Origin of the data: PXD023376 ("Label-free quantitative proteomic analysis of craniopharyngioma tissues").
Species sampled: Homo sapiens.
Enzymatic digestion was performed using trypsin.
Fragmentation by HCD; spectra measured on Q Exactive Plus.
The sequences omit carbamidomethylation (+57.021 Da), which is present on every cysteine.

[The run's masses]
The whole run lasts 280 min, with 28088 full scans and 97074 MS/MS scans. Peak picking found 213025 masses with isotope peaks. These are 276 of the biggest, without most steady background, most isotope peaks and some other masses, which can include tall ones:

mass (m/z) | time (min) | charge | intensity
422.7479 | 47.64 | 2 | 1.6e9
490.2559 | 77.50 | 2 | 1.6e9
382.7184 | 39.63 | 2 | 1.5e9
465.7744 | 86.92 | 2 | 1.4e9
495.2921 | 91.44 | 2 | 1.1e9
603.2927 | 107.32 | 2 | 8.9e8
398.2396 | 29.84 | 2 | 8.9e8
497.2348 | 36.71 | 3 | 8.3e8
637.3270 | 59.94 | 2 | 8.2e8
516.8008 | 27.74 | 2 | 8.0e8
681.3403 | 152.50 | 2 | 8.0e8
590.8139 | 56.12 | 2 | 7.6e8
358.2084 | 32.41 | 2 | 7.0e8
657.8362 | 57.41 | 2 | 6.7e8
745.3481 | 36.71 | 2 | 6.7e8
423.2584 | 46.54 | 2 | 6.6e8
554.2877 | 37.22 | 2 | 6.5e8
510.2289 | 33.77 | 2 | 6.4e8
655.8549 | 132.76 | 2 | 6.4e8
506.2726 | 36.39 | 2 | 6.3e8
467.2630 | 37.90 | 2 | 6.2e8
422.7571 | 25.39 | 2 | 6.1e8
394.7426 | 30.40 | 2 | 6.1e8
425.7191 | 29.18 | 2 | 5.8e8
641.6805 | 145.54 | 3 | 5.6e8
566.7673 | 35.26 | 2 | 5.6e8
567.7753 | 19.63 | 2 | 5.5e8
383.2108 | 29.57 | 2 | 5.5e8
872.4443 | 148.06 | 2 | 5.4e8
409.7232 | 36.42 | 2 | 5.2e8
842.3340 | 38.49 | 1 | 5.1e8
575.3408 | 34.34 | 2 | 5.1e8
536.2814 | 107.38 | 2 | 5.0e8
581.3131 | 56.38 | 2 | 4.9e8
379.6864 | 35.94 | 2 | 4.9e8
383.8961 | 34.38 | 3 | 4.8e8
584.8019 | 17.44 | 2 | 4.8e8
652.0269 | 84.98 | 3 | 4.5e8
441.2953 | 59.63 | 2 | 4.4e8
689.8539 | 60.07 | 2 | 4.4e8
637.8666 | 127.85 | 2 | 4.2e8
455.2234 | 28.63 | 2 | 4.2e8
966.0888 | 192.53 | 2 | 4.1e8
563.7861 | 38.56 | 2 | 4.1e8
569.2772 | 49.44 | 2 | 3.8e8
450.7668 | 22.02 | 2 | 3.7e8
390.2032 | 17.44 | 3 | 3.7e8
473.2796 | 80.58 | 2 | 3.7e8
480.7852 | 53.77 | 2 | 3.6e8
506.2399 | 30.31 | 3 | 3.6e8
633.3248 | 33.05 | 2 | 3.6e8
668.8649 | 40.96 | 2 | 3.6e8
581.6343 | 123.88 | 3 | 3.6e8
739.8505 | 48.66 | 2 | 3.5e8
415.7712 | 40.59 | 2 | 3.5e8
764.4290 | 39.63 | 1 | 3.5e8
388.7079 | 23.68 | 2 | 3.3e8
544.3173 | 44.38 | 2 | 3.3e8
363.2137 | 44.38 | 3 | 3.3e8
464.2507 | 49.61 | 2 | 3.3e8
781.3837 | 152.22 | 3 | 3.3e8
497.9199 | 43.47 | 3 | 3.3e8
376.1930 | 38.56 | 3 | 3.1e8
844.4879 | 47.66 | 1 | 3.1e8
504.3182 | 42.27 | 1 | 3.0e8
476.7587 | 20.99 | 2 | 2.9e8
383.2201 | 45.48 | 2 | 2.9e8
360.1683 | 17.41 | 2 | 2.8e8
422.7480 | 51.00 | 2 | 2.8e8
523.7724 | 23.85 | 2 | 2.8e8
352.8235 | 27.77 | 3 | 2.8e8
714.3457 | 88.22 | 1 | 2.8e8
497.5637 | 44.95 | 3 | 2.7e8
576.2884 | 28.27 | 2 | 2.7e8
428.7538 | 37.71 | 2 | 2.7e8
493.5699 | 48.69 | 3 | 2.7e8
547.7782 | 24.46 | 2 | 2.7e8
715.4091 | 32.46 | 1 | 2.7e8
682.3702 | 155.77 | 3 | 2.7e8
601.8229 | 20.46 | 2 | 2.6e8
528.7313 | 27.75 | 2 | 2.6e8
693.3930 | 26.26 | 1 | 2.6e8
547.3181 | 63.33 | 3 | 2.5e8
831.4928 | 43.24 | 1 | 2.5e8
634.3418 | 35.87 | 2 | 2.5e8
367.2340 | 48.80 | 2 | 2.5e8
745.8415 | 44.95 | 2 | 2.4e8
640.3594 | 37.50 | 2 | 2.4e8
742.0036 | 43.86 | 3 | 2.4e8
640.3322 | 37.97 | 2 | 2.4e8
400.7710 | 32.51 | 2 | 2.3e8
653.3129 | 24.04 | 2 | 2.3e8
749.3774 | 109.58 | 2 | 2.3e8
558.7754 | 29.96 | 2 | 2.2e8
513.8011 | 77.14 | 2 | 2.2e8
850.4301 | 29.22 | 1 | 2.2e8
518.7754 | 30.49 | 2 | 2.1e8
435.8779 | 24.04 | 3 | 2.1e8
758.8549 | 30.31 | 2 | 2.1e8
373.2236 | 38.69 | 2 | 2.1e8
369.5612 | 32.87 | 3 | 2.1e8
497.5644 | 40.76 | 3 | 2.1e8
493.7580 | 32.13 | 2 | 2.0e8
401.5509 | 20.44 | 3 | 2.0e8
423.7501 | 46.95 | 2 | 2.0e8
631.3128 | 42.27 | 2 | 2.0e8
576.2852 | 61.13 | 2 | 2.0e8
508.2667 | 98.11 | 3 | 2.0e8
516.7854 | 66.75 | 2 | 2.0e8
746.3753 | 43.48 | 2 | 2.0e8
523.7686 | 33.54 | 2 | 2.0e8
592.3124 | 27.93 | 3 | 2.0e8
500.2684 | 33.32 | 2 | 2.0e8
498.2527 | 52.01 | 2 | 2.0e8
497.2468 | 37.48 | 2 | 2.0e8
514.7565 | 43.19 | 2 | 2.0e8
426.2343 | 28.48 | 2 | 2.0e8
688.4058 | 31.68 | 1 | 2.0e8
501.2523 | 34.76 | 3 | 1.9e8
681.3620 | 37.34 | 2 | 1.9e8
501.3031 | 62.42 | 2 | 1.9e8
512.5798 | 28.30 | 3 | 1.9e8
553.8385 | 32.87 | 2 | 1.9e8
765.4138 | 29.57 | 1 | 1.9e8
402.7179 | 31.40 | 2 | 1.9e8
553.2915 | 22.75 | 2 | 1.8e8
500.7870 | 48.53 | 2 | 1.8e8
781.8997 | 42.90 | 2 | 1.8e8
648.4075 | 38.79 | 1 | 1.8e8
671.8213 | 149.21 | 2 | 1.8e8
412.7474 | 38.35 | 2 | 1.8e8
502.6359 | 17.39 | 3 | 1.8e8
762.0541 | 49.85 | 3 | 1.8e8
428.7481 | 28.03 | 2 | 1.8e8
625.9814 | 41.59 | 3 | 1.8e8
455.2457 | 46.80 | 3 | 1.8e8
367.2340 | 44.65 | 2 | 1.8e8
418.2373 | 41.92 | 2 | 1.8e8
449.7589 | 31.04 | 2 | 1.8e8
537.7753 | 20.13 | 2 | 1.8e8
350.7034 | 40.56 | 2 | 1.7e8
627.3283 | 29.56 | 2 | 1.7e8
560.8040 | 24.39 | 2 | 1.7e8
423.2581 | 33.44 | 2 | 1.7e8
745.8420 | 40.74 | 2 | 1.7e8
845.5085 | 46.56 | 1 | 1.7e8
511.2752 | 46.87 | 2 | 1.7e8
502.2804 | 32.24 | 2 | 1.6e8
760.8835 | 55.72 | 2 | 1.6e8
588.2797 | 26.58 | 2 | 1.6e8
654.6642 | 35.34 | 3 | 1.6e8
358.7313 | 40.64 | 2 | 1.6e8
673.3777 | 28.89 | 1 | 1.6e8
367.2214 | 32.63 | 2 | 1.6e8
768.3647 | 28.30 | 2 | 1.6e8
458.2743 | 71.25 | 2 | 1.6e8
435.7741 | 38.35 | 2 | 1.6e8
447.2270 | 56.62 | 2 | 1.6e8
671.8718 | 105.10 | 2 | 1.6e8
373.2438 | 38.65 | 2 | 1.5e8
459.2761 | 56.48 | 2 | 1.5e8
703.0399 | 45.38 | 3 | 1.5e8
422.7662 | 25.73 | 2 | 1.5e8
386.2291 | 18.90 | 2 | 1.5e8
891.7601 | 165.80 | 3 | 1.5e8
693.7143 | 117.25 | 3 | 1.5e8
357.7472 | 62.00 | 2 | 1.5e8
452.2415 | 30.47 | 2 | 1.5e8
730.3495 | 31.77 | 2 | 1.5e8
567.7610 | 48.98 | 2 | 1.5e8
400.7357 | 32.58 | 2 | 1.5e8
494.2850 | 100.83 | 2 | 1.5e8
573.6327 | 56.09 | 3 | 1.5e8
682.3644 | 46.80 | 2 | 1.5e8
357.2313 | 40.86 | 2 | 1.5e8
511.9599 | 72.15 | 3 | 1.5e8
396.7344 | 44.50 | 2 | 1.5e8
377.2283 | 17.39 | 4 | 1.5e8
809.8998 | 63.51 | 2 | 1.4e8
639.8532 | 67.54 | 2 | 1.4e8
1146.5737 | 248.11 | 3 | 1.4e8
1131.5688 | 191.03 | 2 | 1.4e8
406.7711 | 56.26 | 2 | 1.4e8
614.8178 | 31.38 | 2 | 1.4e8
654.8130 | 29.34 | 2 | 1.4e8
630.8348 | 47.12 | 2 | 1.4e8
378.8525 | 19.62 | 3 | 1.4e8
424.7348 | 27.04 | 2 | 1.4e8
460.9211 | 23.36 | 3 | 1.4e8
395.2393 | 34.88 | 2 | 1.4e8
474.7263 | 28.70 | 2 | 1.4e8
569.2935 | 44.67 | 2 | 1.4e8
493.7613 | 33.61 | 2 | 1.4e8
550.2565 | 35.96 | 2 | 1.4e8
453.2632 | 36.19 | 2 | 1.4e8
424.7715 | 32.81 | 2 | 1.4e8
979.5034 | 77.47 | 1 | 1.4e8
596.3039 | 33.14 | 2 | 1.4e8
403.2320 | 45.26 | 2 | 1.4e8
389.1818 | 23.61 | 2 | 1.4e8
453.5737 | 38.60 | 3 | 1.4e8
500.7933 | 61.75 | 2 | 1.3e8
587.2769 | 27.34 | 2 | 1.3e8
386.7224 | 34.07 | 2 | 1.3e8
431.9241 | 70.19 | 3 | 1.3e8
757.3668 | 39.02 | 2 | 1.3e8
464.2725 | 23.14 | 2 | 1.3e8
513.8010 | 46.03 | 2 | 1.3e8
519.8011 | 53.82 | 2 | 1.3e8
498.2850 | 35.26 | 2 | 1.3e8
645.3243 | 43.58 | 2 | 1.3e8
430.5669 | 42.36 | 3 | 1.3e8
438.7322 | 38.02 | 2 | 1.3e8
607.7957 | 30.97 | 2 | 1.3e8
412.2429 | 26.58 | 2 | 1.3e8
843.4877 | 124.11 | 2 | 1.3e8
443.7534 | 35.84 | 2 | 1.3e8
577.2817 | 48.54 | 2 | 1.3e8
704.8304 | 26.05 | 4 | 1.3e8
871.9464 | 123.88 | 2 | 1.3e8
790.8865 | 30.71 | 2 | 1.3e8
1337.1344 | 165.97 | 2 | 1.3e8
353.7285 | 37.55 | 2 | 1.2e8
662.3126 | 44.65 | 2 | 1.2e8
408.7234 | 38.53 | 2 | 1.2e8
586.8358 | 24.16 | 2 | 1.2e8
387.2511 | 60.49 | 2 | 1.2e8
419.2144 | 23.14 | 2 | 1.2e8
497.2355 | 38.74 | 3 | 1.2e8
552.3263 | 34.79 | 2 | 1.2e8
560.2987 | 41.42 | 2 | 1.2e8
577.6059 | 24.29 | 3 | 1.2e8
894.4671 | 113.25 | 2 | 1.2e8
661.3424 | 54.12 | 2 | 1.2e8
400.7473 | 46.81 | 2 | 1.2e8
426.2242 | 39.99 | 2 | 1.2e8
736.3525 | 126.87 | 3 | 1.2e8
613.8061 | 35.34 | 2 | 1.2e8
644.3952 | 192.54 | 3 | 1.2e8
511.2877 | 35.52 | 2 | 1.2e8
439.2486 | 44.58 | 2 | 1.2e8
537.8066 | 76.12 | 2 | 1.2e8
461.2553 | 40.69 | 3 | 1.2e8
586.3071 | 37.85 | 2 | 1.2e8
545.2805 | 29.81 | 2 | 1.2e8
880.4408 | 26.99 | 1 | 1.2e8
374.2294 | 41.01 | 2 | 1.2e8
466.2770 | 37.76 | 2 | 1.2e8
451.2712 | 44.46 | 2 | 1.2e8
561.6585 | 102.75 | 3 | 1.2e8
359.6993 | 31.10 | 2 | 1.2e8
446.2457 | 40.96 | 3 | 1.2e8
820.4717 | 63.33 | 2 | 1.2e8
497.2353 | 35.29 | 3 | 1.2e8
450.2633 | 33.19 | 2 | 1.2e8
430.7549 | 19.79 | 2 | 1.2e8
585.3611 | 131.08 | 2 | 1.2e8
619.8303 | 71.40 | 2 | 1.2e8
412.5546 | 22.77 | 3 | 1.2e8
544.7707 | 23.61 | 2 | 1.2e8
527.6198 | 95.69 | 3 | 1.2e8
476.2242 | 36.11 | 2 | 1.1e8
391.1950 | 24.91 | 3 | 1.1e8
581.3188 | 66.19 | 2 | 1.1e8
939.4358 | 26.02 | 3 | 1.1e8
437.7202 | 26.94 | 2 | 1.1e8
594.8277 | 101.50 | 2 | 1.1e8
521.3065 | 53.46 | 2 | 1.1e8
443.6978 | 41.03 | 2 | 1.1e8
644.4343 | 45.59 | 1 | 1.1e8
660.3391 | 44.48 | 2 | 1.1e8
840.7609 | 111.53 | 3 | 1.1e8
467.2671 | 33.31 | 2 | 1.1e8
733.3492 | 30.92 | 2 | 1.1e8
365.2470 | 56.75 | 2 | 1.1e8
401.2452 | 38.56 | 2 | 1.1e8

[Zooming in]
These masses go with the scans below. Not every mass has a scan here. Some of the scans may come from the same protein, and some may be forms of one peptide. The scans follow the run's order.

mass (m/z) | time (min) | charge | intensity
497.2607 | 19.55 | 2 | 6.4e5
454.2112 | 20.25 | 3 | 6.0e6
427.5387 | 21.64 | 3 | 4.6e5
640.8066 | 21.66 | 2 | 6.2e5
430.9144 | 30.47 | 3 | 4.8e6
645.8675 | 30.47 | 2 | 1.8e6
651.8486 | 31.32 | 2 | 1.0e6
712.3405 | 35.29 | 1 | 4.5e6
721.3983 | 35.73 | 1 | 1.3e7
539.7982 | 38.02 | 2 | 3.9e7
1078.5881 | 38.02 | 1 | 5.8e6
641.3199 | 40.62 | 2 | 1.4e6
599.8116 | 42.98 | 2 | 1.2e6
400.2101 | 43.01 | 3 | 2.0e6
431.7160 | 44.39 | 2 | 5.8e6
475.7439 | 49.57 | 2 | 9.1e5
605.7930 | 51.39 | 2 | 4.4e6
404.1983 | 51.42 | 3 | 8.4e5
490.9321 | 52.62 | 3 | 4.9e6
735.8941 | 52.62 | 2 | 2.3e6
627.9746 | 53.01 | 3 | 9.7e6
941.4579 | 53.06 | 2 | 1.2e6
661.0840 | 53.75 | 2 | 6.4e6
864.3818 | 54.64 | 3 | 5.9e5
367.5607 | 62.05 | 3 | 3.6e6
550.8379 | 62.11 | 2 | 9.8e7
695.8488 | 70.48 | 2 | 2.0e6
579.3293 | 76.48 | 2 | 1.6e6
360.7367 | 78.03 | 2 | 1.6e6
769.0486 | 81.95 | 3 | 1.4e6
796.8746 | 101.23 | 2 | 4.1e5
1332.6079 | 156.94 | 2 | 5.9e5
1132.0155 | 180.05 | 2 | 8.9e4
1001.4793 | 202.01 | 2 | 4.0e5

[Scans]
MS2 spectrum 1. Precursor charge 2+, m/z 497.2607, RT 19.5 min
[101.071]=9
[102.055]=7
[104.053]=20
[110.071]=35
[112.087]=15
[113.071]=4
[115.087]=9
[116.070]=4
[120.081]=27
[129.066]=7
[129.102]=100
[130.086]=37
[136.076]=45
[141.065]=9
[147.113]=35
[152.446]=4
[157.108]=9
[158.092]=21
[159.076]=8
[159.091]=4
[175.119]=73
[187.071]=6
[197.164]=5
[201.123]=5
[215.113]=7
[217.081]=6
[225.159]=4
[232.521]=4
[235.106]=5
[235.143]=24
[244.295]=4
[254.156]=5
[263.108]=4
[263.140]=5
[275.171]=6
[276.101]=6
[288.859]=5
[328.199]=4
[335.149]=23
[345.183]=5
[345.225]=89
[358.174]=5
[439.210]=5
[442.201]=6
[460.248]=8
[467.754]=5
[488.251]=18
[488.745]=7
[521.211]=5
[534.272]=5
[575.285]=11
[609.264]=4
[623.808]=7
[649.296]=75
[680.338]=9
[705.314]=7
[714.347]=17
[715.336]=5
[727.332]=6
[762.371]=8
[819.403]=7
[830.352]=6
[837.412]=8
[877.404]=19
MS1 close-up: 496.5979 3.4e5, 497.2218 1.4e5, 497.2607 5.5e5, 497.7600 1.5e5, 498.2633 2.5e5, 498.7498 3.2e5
Top candidate: VYRDDIGR
P(correct): 0.99
Other contenders: nothing close
Assigned peaks:
- immonium R-NH3, 112.087
- immonium Y, 136.076
- y1-H2O, 157.108
- y1-NH3, 158.092
- y1, 175.119
- y2-NH3, 215.113
- a2, 235.143
- b2, 263.140
- y3-NH3, 328.199
- y3, 345.225
- y7-NH3++, 439.210
- y4, 460.248
- prec-H2O++, 488.251
- prec-NH3++, 488.745
- b4, 534.272
- y5, 575.285
- b5, 649.296
- y6-NH3, 714.347
- b6, 762.371
- b7, 819.403
- y7-NH3, 877.404

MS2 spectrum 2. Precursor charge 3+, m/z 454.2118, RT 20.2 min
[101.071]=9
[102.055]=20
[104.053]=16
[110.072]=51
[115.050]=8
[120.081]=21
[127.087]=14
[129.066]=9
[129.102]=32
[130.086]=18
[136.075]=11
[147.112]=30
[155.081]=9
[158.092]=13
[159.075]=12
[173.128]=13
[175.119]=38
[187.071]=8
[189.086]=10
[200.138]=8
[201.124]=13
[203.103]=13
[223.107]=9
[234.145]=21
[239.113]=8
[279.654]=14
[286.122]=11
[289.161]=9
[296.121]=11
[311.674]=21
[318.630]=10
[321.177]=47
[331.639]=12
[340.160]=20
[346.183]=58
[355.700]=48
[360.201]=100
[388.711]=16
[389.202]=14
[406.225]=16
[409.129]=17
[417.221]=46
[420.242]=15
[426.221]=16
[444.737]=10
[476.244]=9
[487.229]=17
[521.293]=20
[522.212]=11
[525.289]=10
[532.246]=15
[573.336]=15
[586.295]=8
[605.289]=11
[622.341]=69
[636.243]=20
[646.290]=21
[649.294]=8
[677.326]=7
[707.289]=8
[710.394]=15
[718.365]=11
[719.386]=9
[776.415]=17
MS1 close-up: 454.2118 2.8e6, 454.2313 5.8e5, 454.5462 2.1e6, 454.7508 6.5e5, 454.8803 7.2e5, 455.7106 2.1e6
Top candidate: TTHFVEGGDAGNR
P(correct): 0.99
Other contenders: nothing close
Assigned peaks:
- immonium E, 102.055
- immonium H, 110.072
- immonium F, 120.081
- y1-NH3, 158.092
- y1, 175.119
- b2, 203.103
- y2, 289.161
- b3, 340.160
- y3, 346.183
- y4, 417.221
- b4, 487.229
- y5, 532.246
- b5, 586.295
- y7, 646.290
Probably mixed in: MGPPVGGHR, 2+, precursor 454.23. Ions: b3 286.122, y4 426.221, y5 525.289, y6 622.341, y8 776.415

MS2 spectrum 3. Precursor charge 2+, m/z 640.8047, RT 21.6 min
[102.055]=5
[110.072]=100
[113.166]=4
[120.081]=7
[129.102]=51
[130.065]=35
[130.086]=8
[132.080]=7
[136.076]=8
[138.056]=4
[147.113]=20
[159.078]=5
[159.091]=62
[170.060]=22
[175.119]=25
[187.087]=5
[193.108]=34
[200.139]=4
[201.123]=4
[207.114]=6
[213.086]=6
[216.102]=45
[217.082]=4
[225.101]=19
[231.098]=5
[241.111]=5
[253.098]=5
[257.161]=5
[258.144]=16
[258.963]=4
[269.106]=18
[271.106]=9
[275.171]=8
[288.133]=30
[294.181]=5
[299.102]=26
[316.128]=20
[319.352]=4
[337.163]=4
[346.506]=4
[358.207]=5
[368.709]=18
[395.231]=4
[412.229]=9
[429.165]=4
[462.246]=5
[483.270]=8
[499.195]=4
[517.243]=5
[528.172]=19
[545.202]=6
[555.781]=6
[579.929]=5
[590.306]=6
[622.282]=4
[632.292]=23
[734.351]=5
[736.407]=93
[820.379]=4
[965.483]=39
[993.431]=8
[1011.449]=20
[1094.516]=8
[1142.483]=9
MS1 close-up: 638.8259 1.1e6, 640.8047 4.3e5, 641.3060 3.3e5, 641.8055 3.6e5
Top candidate: WEGGDPGVAHQK
P(correct): 0.99
Other contenders: nothing close
Assigned peaks:
- immonium E, 102.055
- immonium H, 110.072
- y1-H2O, 129.102
- y1-NH3, 130.086
- y1, 147.113
- immonium W, 159.091
- internal DP, 213.086
- y2-H2O, 257.161
- y2-NH3, 258.144
- y2, 275.171
- a2, 288.133
- b2, 316.128
- internal AHQ, 337.163
- y7++, 368.709
- y3, 412.229
- internal PGVAH, 462.246
- y4, 483.270
- b5, 545.202
- internal PGVAHQ, 590.306
- prec-NH3++, 632.292
- y7, 736.407
- y10, 965.483
- y11, 1094.516

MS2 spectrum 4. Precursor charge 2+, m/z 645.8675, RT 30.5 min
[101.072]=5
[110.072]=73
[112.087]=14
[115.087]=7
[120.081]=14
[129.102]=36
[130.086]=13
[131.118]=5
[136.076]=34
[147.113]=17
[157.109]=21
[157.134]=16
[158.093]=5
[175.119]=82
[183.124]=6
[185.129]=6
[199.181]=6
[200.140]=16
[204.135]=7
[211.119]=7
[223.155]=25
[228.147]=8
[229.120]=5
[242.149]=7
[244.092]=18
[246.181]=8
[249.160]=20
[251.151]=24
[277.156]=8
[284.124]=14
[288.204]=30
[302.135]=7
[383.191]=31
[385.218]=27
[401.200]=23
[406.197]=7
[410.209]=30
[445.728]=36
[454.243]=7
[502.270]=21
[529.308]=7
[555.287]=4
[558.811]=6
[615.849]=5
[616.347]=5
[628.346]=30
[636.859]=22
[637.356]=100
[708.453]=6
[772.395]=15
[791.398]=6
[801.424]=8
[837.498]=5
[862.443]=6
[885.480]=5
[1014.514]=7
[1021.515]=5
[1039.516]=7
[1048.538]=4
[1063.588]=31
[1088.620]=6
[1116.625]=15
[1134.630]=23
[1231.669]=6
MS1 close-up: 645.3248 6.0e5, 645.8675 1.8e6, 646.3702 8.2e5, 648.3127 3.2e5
Top candidate: RAPEEVHALLR
P(correct): 0.99
Other contenders: nothing close
Assigned peaks:
- immonium H, 110.072
- immonium R-NH3, 112.087
- y1-H2O, 157.109
- internal AL-CO, 157.134
- y1-NH3, 158.093
- y1, 175.119
- internal AL, 185.129
- b2-NH3, 211.119
- b2, 228.147
- internal EV, 229.120
- y2, 288.204
- b7-H2O++, 401.200
- b7++, 410.209
- b8++, 445.728
- b4, 454.243
- b9++, 502.270
- b10++, 558.811
- prec-H2O++, 636.859
- prec-NH3++, 637.356
- y6, 708.453
- y7, 837.498
- y9, 1063.588
- a10, 1088.620
- b10, 1116.625
- y10, 1134.630

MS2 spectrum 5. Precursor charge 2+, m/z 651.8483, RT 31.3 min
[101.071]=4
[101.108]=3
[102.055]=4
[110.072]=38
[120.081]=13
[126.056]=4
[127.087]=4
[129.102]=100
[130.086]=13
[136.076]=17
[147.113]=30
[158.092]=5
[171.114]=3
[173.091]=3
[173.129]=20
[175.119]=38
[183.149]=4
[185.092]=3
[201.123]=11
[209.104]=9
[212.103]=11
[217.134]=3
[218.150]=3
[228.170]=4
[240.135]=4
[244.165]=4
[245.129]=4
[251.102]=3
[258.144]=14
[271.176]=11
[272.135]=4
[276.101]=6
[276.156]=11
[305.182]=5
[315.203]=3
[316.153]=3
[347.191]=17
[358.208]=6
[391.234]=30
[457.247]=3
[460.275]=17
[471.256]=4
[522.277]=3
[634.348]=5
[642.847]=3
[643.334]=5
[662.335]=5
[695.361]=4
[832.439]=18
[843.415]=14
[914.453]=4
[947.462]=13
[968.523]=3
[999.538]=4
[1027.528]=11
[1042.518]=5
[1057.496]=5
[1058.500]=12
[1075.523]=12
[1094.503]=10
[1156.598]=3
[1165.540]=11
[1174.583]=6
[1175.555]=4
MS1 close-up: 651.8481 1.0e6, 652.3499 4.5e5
Top candidate: KVQDGLSDIAEK
P(correct): 0.99
Other contenders: nothing close
Assigned peaks:
- immonium Q, 101.071
- a1, 101.108
- immonium E, 102.055
- y1-H2O, 129.102
- y1-NH3, 130.086
- y1, 147.113
- b2, 228.170
- y2-H2O, 258.144
- y2, 276.156
- y3, 347.191
- y4, 460.275
- b4, 471.256
- prec-H2O++, 642.847
- prec-NH3++, 643.334
- y6, 662.335
- y8, 832.439
- b8, 843.415
- y9, 947.462
- a10, 999.538
- b10, 1027.528
- y10-H2O, 1057.496
- y10-NH3, 1058.500
- y10, 1075.523
- b11, 1156.598
- y11, 1174.583

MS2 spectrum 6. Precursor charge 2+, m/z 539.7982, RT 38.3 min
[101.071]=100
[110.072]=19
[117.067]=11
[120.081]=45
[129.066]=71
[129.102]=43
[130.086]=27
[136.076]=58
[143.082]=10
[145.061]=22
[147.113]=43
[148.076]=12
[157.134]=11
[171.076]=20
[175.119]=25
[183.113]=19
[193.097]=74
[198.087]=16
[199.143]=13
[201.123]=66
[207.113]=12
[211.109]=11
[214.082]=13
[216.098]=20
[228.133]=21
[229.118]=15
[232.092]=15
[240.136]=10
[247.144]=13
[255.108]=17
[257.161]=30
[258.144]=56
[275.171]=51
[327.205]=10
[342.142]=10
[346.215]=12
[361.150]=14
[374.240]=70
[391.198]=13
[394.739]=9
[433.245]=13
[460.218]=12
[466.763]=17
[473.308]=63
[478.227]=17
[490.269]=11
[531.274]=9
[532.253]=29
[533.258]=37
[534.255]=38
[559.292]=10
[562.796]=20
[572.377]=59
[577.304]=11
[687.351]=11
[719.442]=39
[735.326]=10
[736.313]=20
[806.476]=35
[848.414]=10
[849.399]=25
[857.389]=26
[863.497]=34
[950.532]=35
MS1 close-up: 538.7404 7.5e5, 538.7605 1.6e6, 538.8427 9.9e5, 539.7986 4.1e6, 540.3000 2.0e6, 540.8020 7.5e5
Top candidate: GASGSFVVVQK
P(correct): 0.99
Other contenders: nothing close
Assigned peaks:
- a2, 101.071
- internal SG-CO, 117.067
- immonium F, 120.081
- b2, 129.066
- y1-H2O, 129.102
- y1-NH3, 130.086
- internal SG, 145.061
- y1, 147.113
- b3-H2O, 198.087
- internal VV, 199.143
- internal SGS-H2O, 214.082
- b3, 216.098
- internal VQ, 228.133
- internal SGS, 232.092
- internal FV, 247.144
- b4-H2O, 255.108
- y2-H2O, 257.161
- y2-NH3, 258.144
- y2, 275.171
- internal VVQ, 327.205
- b5-H2O, 342.142
- internal FVV, 346.215
- y3, 374.240
- internal GSFV, 391.198
- y7-H2O++, 394.739
- internal SFVV, 433.245
- y9-H2O++, 466.763
- y4, 473.308
- y5, 572.377
- b8-H2O, 687.351
- y6, 719.442
- y7, 806.476
- y8, 863.497
- y9, 950.532

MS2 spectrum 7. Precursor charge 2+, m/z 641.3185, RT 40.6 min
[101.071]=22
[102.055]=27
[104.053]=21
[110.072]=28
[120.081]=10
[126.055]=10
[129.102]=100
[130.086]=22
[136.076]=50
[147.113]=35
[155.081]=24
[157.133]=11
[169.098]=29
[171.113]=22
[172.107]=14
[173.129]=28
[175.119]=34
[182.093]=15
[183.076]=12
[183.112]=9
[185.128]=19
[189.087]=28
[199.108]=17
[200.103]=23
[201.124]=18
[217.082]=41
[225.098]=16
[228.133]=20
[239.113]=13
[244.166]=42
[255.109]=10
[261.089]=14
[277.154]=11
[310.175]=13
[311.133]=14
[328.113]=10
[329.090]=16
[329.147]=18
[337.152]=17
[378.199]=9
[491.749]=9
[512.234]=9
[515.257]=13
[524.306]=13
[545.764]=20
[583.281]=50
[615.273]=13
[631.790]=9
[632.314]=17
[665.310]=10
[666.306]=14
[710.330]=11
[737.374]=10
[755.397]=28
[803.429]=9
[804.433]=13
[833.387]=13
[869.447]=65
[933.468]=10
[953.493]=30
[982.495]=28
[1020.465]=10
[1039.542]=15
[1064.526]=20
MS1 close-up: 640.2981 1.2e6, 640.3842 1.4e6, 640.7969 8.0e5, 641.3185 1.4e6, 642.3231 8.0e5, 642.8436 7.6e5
Top candidate: QAEPTPDDALPK
P(correct): 0.90
Other contenders: nothing close
Assigned peaks:
- a1, 101.071
- immonium E, 102.055
- y1-H2O, 129.102
- y1-NH3, 130.086
- y1, 147.113
- a2, 172.107
- b2-H2O, 182.093
- b2-NH3, 183.076
- b2, 200.103
- y2, 244.166
- b3-H2O, 311.133
- internal PDD, 328.113
- b3, 329.147
- y7++, 378.199
- internal PDDAL, 512.234
- prec-H2O++, 632.314
- y7, 755.397
- y9, 953.493
- b10-H2O, 1020.465
- y10-H2O, 1064.526

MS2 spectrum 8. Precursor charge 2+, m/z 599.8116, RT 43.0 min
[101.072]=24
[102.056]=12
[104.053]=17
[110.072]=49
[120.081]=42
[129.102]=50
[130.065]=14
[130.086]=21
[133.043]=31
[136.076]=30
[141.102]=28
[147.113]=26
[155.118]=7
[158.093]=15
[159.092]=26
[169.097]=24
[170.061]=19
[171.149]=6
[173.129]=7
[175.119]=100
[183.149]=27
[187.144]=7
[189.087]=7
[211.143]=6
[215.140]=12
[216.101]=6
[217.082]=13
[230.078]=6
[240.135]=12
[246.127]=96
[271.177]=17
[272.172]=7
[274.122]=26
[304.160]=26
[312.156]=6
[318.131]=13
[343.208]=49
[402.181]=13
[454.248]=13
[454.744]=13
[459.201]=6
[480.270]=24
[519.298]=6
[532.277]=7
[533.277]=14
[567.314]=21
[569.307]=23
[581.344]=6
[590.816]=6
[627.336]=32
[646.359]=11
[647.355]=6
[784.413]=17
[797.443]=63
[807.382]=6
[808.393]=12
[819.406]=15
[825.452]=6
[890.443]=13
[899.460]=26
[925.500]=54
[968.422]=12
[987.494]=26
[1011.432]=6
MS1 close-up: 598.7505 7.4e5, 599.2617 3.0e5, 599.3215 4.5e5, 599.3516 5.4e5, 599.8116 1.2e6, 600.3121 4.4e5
Top candidate: CLQGLFHPAR
P(correct): 0.99
Other contenders: nothing close
Assigned peaks:
- immonium Q, 101.072
- immonium H, 110.072
- immonium F, 120.081
- a1, 133.043
- internal PA-CO, 141.102
- y1-NH3, 158.093
- internal PA, 169.097
- y1, 175.119
- a2, 246.127
- b2, 274.122
- y3, 343.208
- b3, 402.181
- y8-NH3++, 454.744
- b4, 459.201
- y4, 480.270
- y5, 627.336
- y7, 797.443
- y8, 925.500

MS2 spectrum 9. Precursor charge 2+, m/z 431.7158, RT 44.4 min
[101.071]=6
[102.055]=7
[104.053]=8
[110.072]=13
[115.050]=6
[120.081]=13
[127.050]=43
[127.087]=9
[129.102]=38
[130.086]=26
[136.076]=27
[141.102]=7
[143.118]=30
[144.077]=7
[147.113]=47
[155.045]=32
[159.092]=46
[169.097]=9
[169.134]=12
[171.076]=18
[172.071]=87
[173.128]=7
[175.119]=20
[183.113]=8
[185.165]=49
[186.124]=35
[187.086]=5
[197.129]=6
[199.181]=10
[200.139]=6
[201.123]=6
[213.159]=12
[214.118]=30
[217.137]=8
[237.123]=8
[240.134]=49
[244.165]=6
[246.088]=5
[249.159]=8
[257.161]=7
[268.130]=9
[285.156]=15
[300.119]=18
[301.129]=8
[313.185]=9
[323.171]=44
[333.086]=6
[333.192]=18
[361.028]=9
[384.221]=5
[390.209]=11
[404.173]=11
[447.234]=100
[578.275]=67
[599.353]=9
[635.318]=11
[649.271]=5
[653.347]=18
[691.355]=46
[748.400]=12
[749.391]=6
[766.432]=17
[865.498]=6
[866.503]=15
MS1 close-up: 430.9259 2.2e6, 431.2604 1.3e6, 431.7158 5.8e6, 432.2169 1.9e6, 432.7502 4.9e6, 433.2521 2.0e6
Top candidate: GNLMGGWK
P(correct): 0.99
Other contenders: nothing close
Assigned peaks:
- immonium M, 104.053
- internal GG, 115.050
- y1-H2O, 129.102
- y1-NH3, 130.086
- a2, 144.077
- y1, 147.113
- b2-NH3, 155.045
- immonium W, 159.092
- b2, 172.071
- internal MGG, 246.088
- a3, 257.161
- b3-NH3, 268.130
- b3, 285.156
- internal GGW, 301.129
- y2, 333.192
- y3, 390.209
- y4, 447.234
- y5, 578.275
- y6, 691.355

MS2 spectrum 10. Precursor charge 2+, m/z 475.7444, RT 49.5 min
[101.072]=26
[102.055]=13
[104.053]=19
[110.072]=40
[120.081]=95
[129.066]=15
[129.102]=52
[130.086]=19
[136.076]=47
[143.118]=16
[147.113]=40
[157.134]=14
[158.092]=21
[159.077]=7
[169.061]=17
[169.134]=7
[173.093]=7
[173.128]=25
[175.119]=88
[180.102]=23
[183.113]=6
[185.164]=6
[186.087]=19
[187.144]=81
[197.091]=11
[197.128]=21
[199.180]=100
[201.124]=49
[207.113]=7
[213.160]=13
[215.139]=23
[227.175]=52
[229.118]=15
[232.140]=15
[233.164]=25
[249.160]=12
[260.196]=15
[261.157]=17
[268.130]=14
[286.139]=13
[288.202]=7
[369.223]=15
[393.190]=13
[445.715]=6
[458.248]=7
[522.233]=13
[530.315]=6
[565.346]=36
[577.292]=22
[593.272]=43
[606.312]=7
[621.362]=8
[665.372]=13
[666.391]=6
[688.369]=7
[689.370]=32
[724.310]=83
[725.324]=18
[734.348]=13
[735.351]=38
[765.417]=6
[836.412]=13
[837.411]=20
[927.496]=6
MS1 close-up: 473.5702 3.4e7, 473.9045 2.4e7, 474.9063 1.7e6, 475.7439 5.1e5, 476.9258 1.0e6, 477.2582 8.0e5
Top candidate: LLMAEMSR
P(correct): 0.99
Other contenders: nothing close
Assigned peaks:
- immonium E, 102.055
- immonium M, 104.053
- y1-NH3, 158.092
- y1, 175.119
- a2, 199.180
- b2, 227.175
- y3, 393.190
- y4, 522.233
- y5, 593.272
- y6, 724.310

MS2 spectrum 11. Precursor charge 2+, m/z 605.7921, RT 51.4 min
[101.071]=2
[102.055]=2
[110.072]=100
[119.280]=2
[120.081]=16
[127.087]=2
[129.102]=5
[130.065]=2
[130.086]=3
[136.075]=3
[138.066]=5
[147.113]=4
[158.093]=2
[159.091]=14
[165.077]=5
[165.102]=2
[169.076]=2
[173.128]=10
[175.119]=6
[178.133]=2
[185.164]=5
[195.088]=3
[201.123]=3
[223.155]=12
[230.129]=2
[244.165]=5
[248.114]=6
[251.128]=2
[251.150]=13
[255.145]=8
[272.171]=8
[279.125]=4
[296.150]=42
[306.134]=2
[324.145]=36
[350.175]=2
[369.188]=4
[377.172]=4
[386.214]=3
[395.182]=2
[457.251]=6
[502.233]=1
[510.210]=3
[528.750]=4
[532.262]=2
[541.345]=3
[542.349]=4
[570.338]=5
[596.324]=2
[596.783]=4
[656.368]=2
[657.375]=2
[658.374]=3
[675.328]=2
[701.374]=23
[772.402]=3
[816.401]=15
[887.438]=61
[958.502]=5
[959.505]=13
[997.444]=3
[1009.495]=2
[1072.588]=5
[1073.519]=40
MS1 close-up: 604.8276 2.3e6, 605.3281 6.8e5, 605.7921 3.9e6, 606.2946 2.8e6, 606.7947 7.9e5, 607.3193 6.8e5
Top candidate: HWADMLANPR
P(correct): 0.99
Other contenders: nothing close
Assigned peaks:
- immonium H, 110.072
- y1-NH3, 158.093
- immonium W, 159.091
- y1, 175.119
- y2-NH3, 255.145
- y2, 272.171
- a2, 296.150
- b2-H2O, 306.134
- b2, 324.145
- y3-NH3, 369.188
- b3-H2O, 377.172
- y3, 386.214
- b3, 395.182
- y4, 457.251
- b4, 510.210
- y9-NH3++, 528.750
- y5, 570.338
- prec-H2O++, 596.783
- y6, 701.374
- y7, 816.401
- y8, 887.438
- y9, 1073.519

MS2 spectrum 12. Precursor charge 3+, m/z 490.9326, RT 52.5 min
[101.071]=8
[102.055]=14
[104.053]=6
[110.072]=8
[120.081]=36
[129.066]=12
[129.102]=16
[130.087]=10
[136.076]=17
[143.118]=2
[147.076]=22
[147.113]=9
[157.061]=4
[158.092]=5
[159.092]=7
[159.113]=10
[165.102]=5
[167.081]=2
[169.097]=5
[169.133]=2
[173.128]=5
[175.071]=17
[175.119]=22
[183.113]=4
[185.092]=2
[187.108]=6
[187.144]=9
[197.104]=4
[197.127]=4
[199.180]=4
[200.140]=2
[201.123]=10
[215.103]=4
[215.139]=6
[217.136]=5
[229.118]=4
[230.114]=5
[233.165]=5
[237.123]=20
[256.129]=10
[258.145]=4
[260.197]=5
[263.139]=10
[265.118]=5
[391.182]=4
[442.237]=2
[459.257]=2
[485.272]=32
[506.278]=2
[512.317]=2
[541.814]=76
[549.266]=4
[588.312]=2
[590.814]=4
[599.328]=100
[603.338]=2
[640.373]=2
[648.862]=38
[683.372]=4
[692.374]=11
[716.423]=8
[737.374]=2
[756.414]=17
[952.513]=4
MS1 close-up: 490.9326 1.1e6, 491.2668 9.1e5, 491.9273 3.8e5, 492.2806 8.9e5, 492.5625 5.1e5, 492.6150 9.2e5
Top candidate: SSVDLGRPVQAWR
P(correct): 0.99
Other contenders: nothing close
Assigned peaks:
- immonium Q, 101.071
- a2, 147.076
- b2-H2O, 157.061
- y1-NH3, 158.092
- immonium W, 159.092
- internal SV-CO, 159.113
- internal SV-H2O, 169.097
- internal PV-CO, 169.133
- b2, 175.071
- y1, 175.119
- internal SV, 187.108
- internal PV, 197.127
- internal DL-CO, 201.123
- internal VD, 215.103
- internal DL, 229.118
- b3-H2O, 256.129
- internal DLGR, 442.237
- y8++, 485.272
- y9++, 541.814
- y10-NH3++, 590.814
- y10++, 599.328
- y11++, 648.862
- y12-H2O++, 683.372
- y12++, 692.374
- y6, 756.414
- y8-NH3, 952.513

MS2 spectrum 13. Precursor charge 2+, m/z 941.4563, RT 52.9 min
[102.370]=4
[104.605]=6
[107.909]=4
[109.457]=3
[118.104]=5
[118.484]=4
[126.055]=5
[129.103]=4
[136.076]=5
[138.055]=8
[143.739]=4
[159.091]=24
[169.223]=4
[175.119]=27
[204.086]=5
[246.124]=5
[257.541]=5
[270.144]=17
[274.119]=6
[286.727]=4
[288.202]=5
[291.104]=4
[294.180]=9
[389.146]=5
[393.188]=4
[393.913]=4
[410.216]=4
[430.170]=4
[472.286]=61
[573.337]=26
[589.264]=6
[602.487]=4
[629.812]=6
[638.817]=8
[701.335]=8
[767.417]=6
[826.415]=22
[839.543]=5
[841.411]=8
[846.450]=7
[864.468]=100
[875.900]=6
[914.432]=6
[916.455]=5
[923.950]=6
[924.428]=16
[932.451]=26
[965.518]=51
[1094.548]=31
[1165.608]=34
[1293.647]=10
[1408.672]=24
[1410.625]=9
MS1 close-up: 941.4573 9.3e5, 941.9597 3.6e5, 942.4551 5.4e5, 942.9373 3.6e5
Top candidate: LSSWDQAETPGHTPSLR
P(correct): 0.99
Other contenders: nothing close
Assigned peaks:
- immonium W, 159.091
- y1, 175.119
- internal SW-CO, 246.124
- b3-H2O, 270.144
- internal SW, 274.119
- y2, 288.202
- internal SWD, 389.146
- internal TPGH, 393.188
- internal WDQ, 430.170
- y4, 472.286
- y5, 573.337
- b5, 589.264
- y12-NH3++, 638.817
- y7, 767.417
- y15++, 841.411
- y8-H2O, 846.450
- y8, 864.468
- y16-H2O++, 875.900
- prec-H2O++, 932.451
- y9, 965.518
- y10, 1094.548
- y11, 1165.608
- y12, 1293.647
- y13, 1408.672
- b13, 1410.625

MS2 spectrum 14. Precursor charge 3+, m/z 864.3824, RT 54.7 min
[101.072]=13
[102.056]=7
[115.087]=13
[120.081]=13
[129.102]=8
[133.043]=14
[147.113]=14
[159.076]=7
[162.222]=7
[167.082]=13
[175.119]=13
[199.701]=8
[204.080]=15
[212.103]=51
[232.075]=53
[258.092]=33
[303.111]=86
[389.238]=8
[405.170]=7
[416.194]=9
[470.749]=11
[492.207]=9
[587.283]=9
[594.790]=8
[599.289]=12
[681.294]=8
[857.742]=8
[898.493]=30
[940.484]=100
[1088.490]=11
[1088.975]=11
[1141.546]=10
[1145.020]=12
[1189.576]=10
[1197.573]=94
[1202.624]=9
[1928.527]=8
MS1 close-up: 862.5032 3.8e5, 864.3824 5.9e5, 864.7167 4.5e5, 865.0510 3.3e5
Top candidate: ACALGSEQSGSSCVPCPPGHYIEK
P(correct): 0.90
Other contenders: nothing close
Assigned peaks:
- immonium Q, 101.072
- immonium E, 102.056
- y1-H2O, 129.102
- immonium C(cam), 133.043
- y1, 147.113
- a2, 204.080
- b2, 232.075
- internal PC, 258.092
- b3, 303.111
- y3, 389.238
- b4, 416.194
- y8++, 470.749
- y10++, 599.289
- y8, 940.484
- y20++, 1088.490
- y21++, 1145.020
- y10, 1197.573

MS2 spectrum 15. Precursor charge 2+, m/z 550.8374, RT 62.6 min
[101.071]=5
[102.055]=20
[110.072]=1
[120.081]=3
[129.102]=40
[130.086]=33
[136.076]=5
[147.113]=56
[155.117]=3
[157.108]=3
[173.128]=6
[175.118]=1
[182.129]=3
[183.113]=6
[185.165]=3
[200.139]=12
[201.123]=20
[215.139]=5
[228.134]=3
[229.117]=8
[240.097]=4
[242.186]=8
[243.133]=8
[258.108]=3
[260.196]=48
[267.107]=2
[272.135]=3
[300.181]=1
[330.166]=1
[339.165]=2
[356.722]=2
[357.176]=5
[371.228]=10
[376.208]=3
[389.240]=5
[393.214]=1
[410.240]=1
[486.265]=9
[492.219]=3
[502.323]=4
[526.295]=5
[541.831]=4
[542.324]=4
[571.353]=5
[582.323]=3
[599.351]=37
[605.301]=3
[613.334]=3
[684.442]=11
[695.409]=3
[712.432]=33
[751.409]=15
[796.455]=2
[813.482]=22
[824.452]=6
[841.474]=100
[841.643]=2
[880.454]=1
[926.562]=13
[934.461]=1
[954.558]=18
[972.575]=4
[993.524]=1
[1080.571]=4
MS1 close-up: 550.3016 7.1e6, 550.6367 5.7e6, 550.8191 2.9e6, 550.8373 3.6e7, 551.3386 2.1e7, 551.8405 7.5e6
Top candidate: TLDRLLELK
P(correct): 0.99
Other contenders: nothing close
Assigned peaks:
- immonium E, 102.055
- y1-H2O, 129.102
- y1-NH3, 130.086
- y1, 147.113
- internal LD-CO, 201.123
- b2, 215.139
- internal LD, 229.117
- y2-H2O, 242.186
- internal LE, 243.133
- y2, 260.196
- internal DR, 272.135
- b5++, 300.181
- b3, 330.166
- b6++, 356.722
- y3-H2O, 371.228
- y3, 389.240
- b4, 486.265
- y4, 502.323
- prec-H2O++, 541.831
- prec-NH3++, 542.324
- a5, 571.353
- b5-NH3, 582.323
- b5, 599.351
- a6, 684.442
- b6-NH3, 695.409
- b6, 712.432
- a7, 813.482
- b7-NH3, 824.452
- b7, 841.474
- a8, 926.562
- b8, 954.558

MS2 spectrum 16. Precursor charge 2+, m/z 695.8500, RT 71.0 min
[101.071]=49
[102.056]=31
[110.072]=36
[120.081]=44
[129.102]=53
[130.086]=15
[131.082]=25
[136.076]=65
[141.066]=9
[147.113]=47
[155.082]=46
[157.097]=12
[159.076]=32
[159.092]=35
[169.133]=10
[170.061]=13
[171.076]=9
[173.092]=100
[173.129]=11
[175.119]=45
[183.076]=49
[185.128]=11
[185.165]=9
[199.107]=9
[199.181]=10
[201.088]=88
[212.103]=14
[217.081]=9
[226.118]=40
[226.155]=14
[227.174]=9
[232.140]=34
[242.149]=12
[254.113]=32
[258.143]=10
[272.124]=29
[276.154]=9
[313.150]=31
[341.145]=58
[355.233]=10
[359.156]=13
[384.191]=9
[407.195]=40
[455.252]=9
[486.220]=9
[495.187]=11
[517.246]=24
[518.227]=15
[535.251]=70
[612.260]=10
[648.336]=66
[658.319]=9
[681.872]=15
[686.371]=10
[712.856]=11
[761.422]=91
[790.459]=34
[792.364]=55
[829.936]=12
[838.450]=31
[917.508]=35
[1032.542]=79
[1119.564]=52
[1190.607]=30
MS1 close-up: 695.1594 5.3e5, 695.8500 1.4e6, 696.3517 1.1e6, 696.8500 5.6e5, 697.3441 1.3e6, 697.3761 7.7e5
Top candidate: EAASN(+0.98)GVLIQMEK
P(correct): 0.99
Other contenders: nothing close
Assigned peaks:
- immonium Q, 101.071
- a1, 102.056
- y1-H2O, 129.102
- y1-NH3, 130.086
- internal AS-CO, 131.082
- internal AS-H2O, 141.066
- y1, 147.113
- internal GV, 157.097
- internal AS, 159.076
- a2, 173.092
- b2-H2O, 183.076
- internal LI-CO, 199.181
- b2, 201.088
- internal LI, 227.174
- internal IQ, 242.149
- b3-H2O, 254.113
- y2-H2O, 258.143
- b3, 272.124
- y2, 276.154
- b4-H2O, 341.145
- internal LIQ, 355.233
- b4, 359.156
- y3, 407.195
- y4-H2O, 517.246
- y4-NH3, 518.227
- y4, 535.251
- b7-H2O, 612.260
- y5, 648.336
- y6, 761.422
- y8, 917.508
- y9, 1032.542
- y10, 1119.564
- y11, 1190.607

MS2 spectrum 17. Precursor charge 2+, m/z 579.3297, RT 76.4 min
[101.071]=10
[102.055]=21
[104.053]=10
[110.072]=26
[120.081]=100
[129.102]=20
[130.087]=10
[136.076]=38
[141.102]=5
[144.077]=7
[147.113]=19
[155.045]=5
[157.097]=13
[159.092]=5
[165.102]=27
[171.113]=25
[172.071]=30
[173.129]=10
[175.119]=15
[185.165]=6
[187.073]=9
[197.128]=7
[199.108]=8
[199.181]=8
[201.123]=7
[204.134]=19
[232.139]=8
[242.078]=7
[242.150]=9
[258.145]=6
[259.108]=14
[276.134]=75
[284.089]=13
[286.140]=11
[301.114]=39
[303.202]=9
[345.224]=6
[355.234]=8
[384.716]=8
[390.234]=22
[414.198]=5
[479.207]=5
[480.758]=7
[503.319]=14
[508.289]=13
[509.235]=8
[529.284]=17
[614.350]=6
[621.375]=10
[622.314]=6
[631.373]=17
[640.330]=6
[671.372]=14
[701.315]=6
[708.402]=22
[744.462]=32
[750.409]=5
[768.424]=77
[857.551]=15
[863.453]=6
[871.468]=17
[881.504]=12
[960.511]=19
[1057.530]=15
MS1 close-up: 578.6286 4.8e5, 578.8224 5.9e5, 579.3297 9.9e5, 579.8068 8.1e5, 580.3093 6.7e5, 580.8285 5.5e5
Top candidate: NGEILQISVGK
P(correct): 0.99
Other contenders: nothing close
Assigned peaks:
- immonium Q, 101.071
- immonium E, 102.055
- y1-H2O, 129.102
- y1-NH3, 130.087
- a2, 144.077
- y1, 147.113
- b2-NH3, 155.045
- b2, 172.071
- y2, 204.134
- b3-NH3, 284.089
- b3, 301.114
- y3, 303.202
- internal ILQ, 355.234
- y4, 390.234
- b4, 414.198
- y5, 503.319
- y6-NH3, 614.350
- y6, 631.373
- y7, 744.462
- b7-H2O, 750.409
- b7, 768.424
- y8, 857.551

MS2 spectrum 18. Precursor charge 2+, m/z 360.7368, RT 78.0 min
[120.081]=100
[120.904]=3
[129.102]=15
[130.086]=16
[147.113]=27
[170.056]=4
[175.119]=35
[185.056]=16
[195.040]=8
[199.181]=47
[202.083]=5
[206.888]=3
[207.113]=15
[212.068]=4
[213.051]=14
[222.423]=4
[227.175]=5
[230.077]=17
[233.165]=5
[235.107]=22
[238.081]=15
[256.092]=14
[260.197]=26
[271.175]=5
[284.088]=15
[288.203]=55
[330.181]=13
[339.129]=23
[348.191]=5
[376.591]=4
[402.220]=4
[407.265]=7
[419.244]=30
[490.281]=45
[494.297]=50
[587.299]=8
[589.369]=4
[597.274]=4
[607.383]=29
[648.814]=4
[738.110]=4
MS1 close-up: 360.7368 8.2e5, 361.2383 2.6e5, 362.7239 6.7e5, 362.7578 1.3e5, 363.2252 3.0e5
Top candidate: unknown

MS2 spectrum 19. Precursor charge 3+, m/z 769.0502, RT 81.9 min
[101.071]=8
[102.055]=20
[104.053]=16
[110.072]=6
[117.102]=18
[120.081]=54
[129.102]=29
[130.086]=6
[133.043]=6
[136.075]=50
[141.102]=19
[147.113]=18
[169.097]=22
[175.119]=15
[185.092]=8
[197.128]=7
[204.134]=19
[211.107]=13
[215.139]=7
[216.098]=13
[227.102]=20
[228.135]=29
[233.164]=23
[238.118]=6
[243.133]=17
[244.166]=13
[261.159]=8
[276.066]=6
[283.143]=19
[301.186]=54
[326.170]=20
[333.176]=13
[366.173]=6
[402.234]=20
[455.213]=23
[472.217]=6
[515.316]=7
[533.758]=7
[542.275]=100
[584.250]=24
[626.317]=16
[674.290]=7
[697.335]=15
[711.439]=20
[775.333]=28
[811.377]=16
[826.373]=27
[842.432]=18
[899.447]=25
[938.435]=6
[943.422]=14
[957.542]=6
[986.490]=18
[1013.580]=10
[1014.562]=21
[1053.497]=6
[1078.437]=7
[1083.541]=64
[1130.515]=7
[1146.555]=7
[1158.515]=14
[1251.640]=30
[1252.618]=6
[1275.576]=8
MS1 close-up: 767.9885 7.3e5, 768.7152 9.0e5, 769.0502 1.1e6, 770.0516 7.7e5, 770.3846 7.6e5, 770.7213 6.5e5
Top candidate: VQPEVEELEPAPSGPGQQVADK at M+1
P(correct): 0.90
Other contenders: nothing close
Assigned peaks:
- immonium Q, 101.071
- immonium E, 102.055
- y1-H2O, 129.102
- y1-NH3, 130.086
- y1, 147.113
- b2-NH3, 211.107
- b2, 228.135
- internal PEV, 326.170
- y3, 333.176
- internal PEVE, 455.213
- y11-NH3++, 533.758
- y11++, 542.275
- internal PEVEE, 584.250
- y13++, 626.317
- internal PEVEEL, 697.335
- b7, 811.377
- y8, 842.432
- y9, 899.447
- y10, 986.490
- b9, 1053.497
- y11, 1083.541
- y13, 1251.640

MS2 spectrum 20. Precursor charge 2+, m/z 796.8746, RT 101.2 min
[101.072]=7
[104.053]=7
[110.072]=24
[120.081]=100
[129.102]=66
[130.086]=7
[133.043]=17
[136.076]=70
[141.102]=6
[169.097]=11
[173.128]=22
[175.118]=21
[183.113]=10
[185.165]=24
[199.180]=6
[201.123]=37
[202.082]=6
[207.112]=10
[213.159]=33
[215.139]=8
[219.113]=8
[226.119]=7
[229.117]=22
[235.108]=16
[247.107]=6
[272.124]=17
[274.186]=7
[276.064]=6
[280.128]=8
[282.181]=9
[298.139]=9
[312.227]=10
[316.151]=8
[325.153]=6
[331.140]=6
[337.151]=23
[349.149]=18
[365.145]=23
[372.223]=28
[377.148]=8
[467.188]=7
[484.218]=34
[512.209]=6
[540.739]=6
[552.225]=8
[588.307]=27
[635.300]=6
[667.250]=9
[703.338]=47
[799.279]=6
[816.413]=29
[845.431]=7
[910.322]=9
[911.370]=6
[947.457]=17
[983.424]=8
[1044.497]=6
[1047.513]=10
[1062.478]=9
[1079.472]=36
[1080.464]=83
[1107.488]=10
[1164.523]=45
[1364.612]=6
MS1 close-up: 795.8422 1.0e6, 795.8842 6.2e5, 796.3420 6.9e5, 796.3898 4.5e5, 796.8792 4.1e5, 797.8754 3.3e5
Top candidate: EVSLGCMLN(+0.98)GQEVR
P(correct): 0.99
Other contenders: nothing close
Assigned peaks:
- immonium Q, 101.072
- immonium M, 104.053
- immonium C(cam), 133.043
- y1, 175.118
- a2, 201.123
- b2, 229.117
- y2, 274.186
- b3-H2O, 298.139
- b3, 316.151
- internal LGC, 331.140
- y5, 588.307
- y6, 703.338
- y7, 816.413
- y8, 947.457
- y9, 1107.488
- y10, 1164.523
- y12, 1364.612

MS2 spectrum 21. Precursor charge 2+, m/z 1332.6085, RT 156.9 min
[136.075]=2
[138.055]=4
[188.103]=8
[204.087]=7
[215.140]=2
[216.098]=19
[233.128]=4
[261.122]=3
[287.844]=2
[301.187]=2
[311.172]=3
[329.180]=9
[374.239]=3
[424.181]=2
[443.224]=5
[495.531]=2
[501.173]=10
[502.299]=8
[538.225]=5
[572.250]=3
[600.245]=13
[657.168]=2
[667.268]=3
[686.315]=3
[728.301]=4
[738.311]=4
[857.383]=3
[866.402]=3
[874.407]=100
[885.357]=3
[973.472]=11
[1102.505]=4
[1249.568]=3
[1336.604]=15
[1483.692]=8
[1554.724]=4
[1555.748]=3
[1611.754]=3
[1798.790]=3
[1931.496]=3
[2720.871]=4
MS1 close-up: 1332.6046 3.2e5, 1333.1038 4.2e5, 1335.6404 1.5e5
Top candidate: NTLNPYYNEAFSFEVPCDQVQK at M+1
P(correct): 0.70
Other contenders: NTLNPYYN(+0.98)EAFSFEVPCDQVQK 0.25
The 1 Da shift has two readings: isotope or deamidation.
Assigned peaks, assuming the first:
- immonium Y, 136.075
- a2, 188.103
- internal TL, 215.140
- b2, 216.098
- internal PY-CO, 233.128
- internal PY, 261.122
- a3, 301.187
- b3-H2O, 311.172
- b3, 329.180
- y3, 374.239
- b4, 443.224
- internal PCDQ, 501.173
- y4, 502.299
- internal NPYY, 538.225
- internal PCDQV, 600.245
- internal PYYNE, 667.268
- b6-NH3, 686.315
- internal PCDQVQ, 728.301
- internal PYYNEA, 738.311
- y7-NH3, 857.383
- b7, 866.402
- y7, 874.407
- y8, 973.472
- y9, 1102.505
- y11, 1336.604
- y12, 1483.692
- y13, 1554.724

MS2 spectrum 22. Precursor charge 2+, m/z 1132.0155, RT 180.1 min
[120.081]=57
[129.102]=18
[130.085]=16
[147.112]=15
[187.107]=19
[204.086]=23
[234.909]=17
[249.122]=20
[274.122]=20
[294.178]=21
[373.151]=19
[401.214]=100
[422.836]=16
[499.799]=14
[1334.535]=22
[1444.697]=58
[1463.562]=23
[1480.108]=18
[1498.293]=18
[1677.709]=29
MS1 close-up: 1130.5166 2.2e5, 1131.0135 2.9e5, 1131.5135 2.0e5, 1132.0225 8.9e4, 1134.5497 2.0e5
Top candidate: ICTPLTLEMYYTEMDPER at M+1
P(correct): 0.90
Other contenders: nothing close
Assigned peaks:
- b2, 274.122
- y3, 401.214
- y10, 1334.535
- y13, 1677.709

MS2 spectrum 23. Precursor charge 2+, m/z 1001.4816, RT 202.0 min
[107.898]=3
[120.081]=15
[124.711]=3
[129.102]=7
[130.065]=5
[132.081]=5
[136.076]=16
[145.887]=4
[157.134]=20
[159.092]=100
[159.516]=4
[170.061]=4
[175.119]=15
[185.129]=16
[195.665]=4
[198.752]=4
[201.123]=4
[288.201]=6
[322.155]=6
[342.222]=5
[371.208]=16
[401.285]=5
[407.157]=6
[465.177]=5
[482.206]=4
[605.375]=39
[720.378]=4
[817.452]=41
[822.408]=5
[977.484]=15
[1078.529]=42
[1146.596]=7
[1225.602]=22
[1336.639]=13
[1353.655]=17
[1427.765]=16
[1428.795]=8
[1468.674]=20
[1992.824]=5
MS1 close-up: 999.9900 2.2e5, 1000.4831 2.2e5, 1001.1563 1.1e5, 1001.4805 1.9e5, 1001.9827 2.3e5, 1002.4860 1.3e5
Top candidate: AIWYDQFTCPDGFLLR
P(correct): 0.99
Other contenders: nothing close
Assigned peaks:
- immonium F, 120.081
- immonium Y, 136.076
- a2, 157.134
- immonium W, 159.092
- y1, 175.119
- b2, 185.129
- y2, 288.201
- b3, 371.208
- y3, 401.285
- internal YDQ, 407.157
- internal WYD, 465.177
- y5, 605.375
- y7, 817.452
- y8, 977.484
- y9, 1078.529
- y10, 1225.602
- y11-NH3, 1336.639
- y11, 1353.655
- y12, 1468.674

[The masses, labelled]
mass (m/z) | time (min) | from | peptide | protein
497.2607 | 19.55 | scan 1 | VYRDDIGR | AP2M1
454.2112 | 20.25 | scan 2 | TTHFVEGGDAGNR | RPL7
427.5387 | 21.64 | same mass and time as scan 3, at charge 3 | WEGGDPGVAHQK | HSPA12B
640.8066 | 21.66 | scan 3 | WEGGDPGVAHQK | HSPA12B
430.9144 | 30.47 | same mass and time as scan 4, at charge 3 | RAPEEVHALLR | DPY19L3
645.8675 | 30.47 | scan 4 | RAPEEVHALLR | DPY19L3
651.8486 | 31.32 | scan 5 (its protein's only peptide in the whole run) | KVQDGLSDIAEK | ATRX (rests on one peptide)
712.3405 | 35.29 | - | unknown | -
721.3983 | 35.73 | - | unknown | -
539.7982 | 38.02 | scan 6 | GASGSFVVVQK | HP1BP3
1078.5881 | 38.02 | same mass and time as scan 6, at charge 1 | GASGSFVVVQK | HP1BP3
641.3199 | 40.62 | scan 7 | QAEPTPDDALPK | VAC14
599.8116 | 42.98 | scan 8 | CLQGLFHPAR | SF3B1
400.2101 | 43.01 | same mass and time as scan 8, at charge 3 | CLQGLFHPAR | SF3B1
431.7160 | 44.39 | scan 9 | GNLMGGWK | CBLN1 (or a close relative)
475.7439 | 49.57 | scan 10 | LLMAEMSR | VCL
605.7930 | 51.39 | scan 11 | HWADMLANPR | SYT5
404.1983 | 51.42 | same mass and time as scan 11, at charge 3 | HWADMLANPR | SYT5
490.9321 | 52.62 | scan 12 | SSVDLGRPVQAWR | SYT5
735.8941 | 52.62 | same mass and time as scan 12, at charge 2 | SSVDLGRPVQAWR | SYT5
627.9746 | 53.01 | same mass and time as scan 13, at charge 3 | LSSWDQAETPGHTPSLR | SF3B1
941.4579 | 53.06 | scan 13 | LSSWDQAETPGHTPSLR | SF3B1
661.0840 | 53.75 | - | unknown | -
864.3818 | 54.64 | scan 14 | ACALGSEQSGSSCVPCPPGHYIEK | ELAPOR2
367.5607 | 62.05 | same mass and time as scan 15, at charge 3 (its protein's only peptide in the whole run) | TLDRLLELK | VASN (rests on one peptide)
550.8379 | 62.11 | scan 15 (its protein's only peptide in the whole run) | TLDRLLELK | VASN (rests on one peptide)
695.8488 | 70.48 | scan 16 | EAASN(+0.98)GVLIQMEK | CBLN1
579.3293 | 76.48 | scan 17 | NGEILQISVGK | TMX4
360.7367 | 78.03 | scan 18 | unknown | -
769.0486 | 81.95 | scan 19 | VQPEVEELEPAPSGPGQQVADK at M+1 | SYT5
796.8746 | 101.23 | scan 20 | EVSLGCMLN(+0.98)GQEVR | SNTB2
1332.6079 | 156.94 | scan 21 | NTLNPYYNEAFSFEVPCDQVQK at M+1 (uncertain) | SYT5
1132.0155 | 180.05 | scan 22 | ICTPLTLEMYYTEMDPER at M+1 | CALY
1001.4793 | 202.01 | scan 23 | AIWYDQFTCPDGFLLR | CALY

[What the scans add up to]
- Scans 8 and 13: 2 peptides of Splicing factor 3B subunit 1 (SF3B1, O75533). These scans cover residues 215-231 and 1250-1259 of its 1304 residues.
- Scans 9 and 16: 2 peptides of Cerebellin-1 (CBLN1, P23435). These scans cover residues 151-163 and 174-181 of its 193 residues. 1 of the peptides could also come from a close relative.
- Scans 11, 12, 19 and 21: 4 peptides of Synaptotagmin-5 (SYT5, O00445). These scans cover residues 85-106, 215-227, 300-321 and 356-365 of its 386 residues.
- Scans 22 and 23: 2 peptides of Neuron-specific vesicular protein calcyon (CALY, Q9NYX4). These scans cover residues 105-120 and 123-140 of its 217 residues.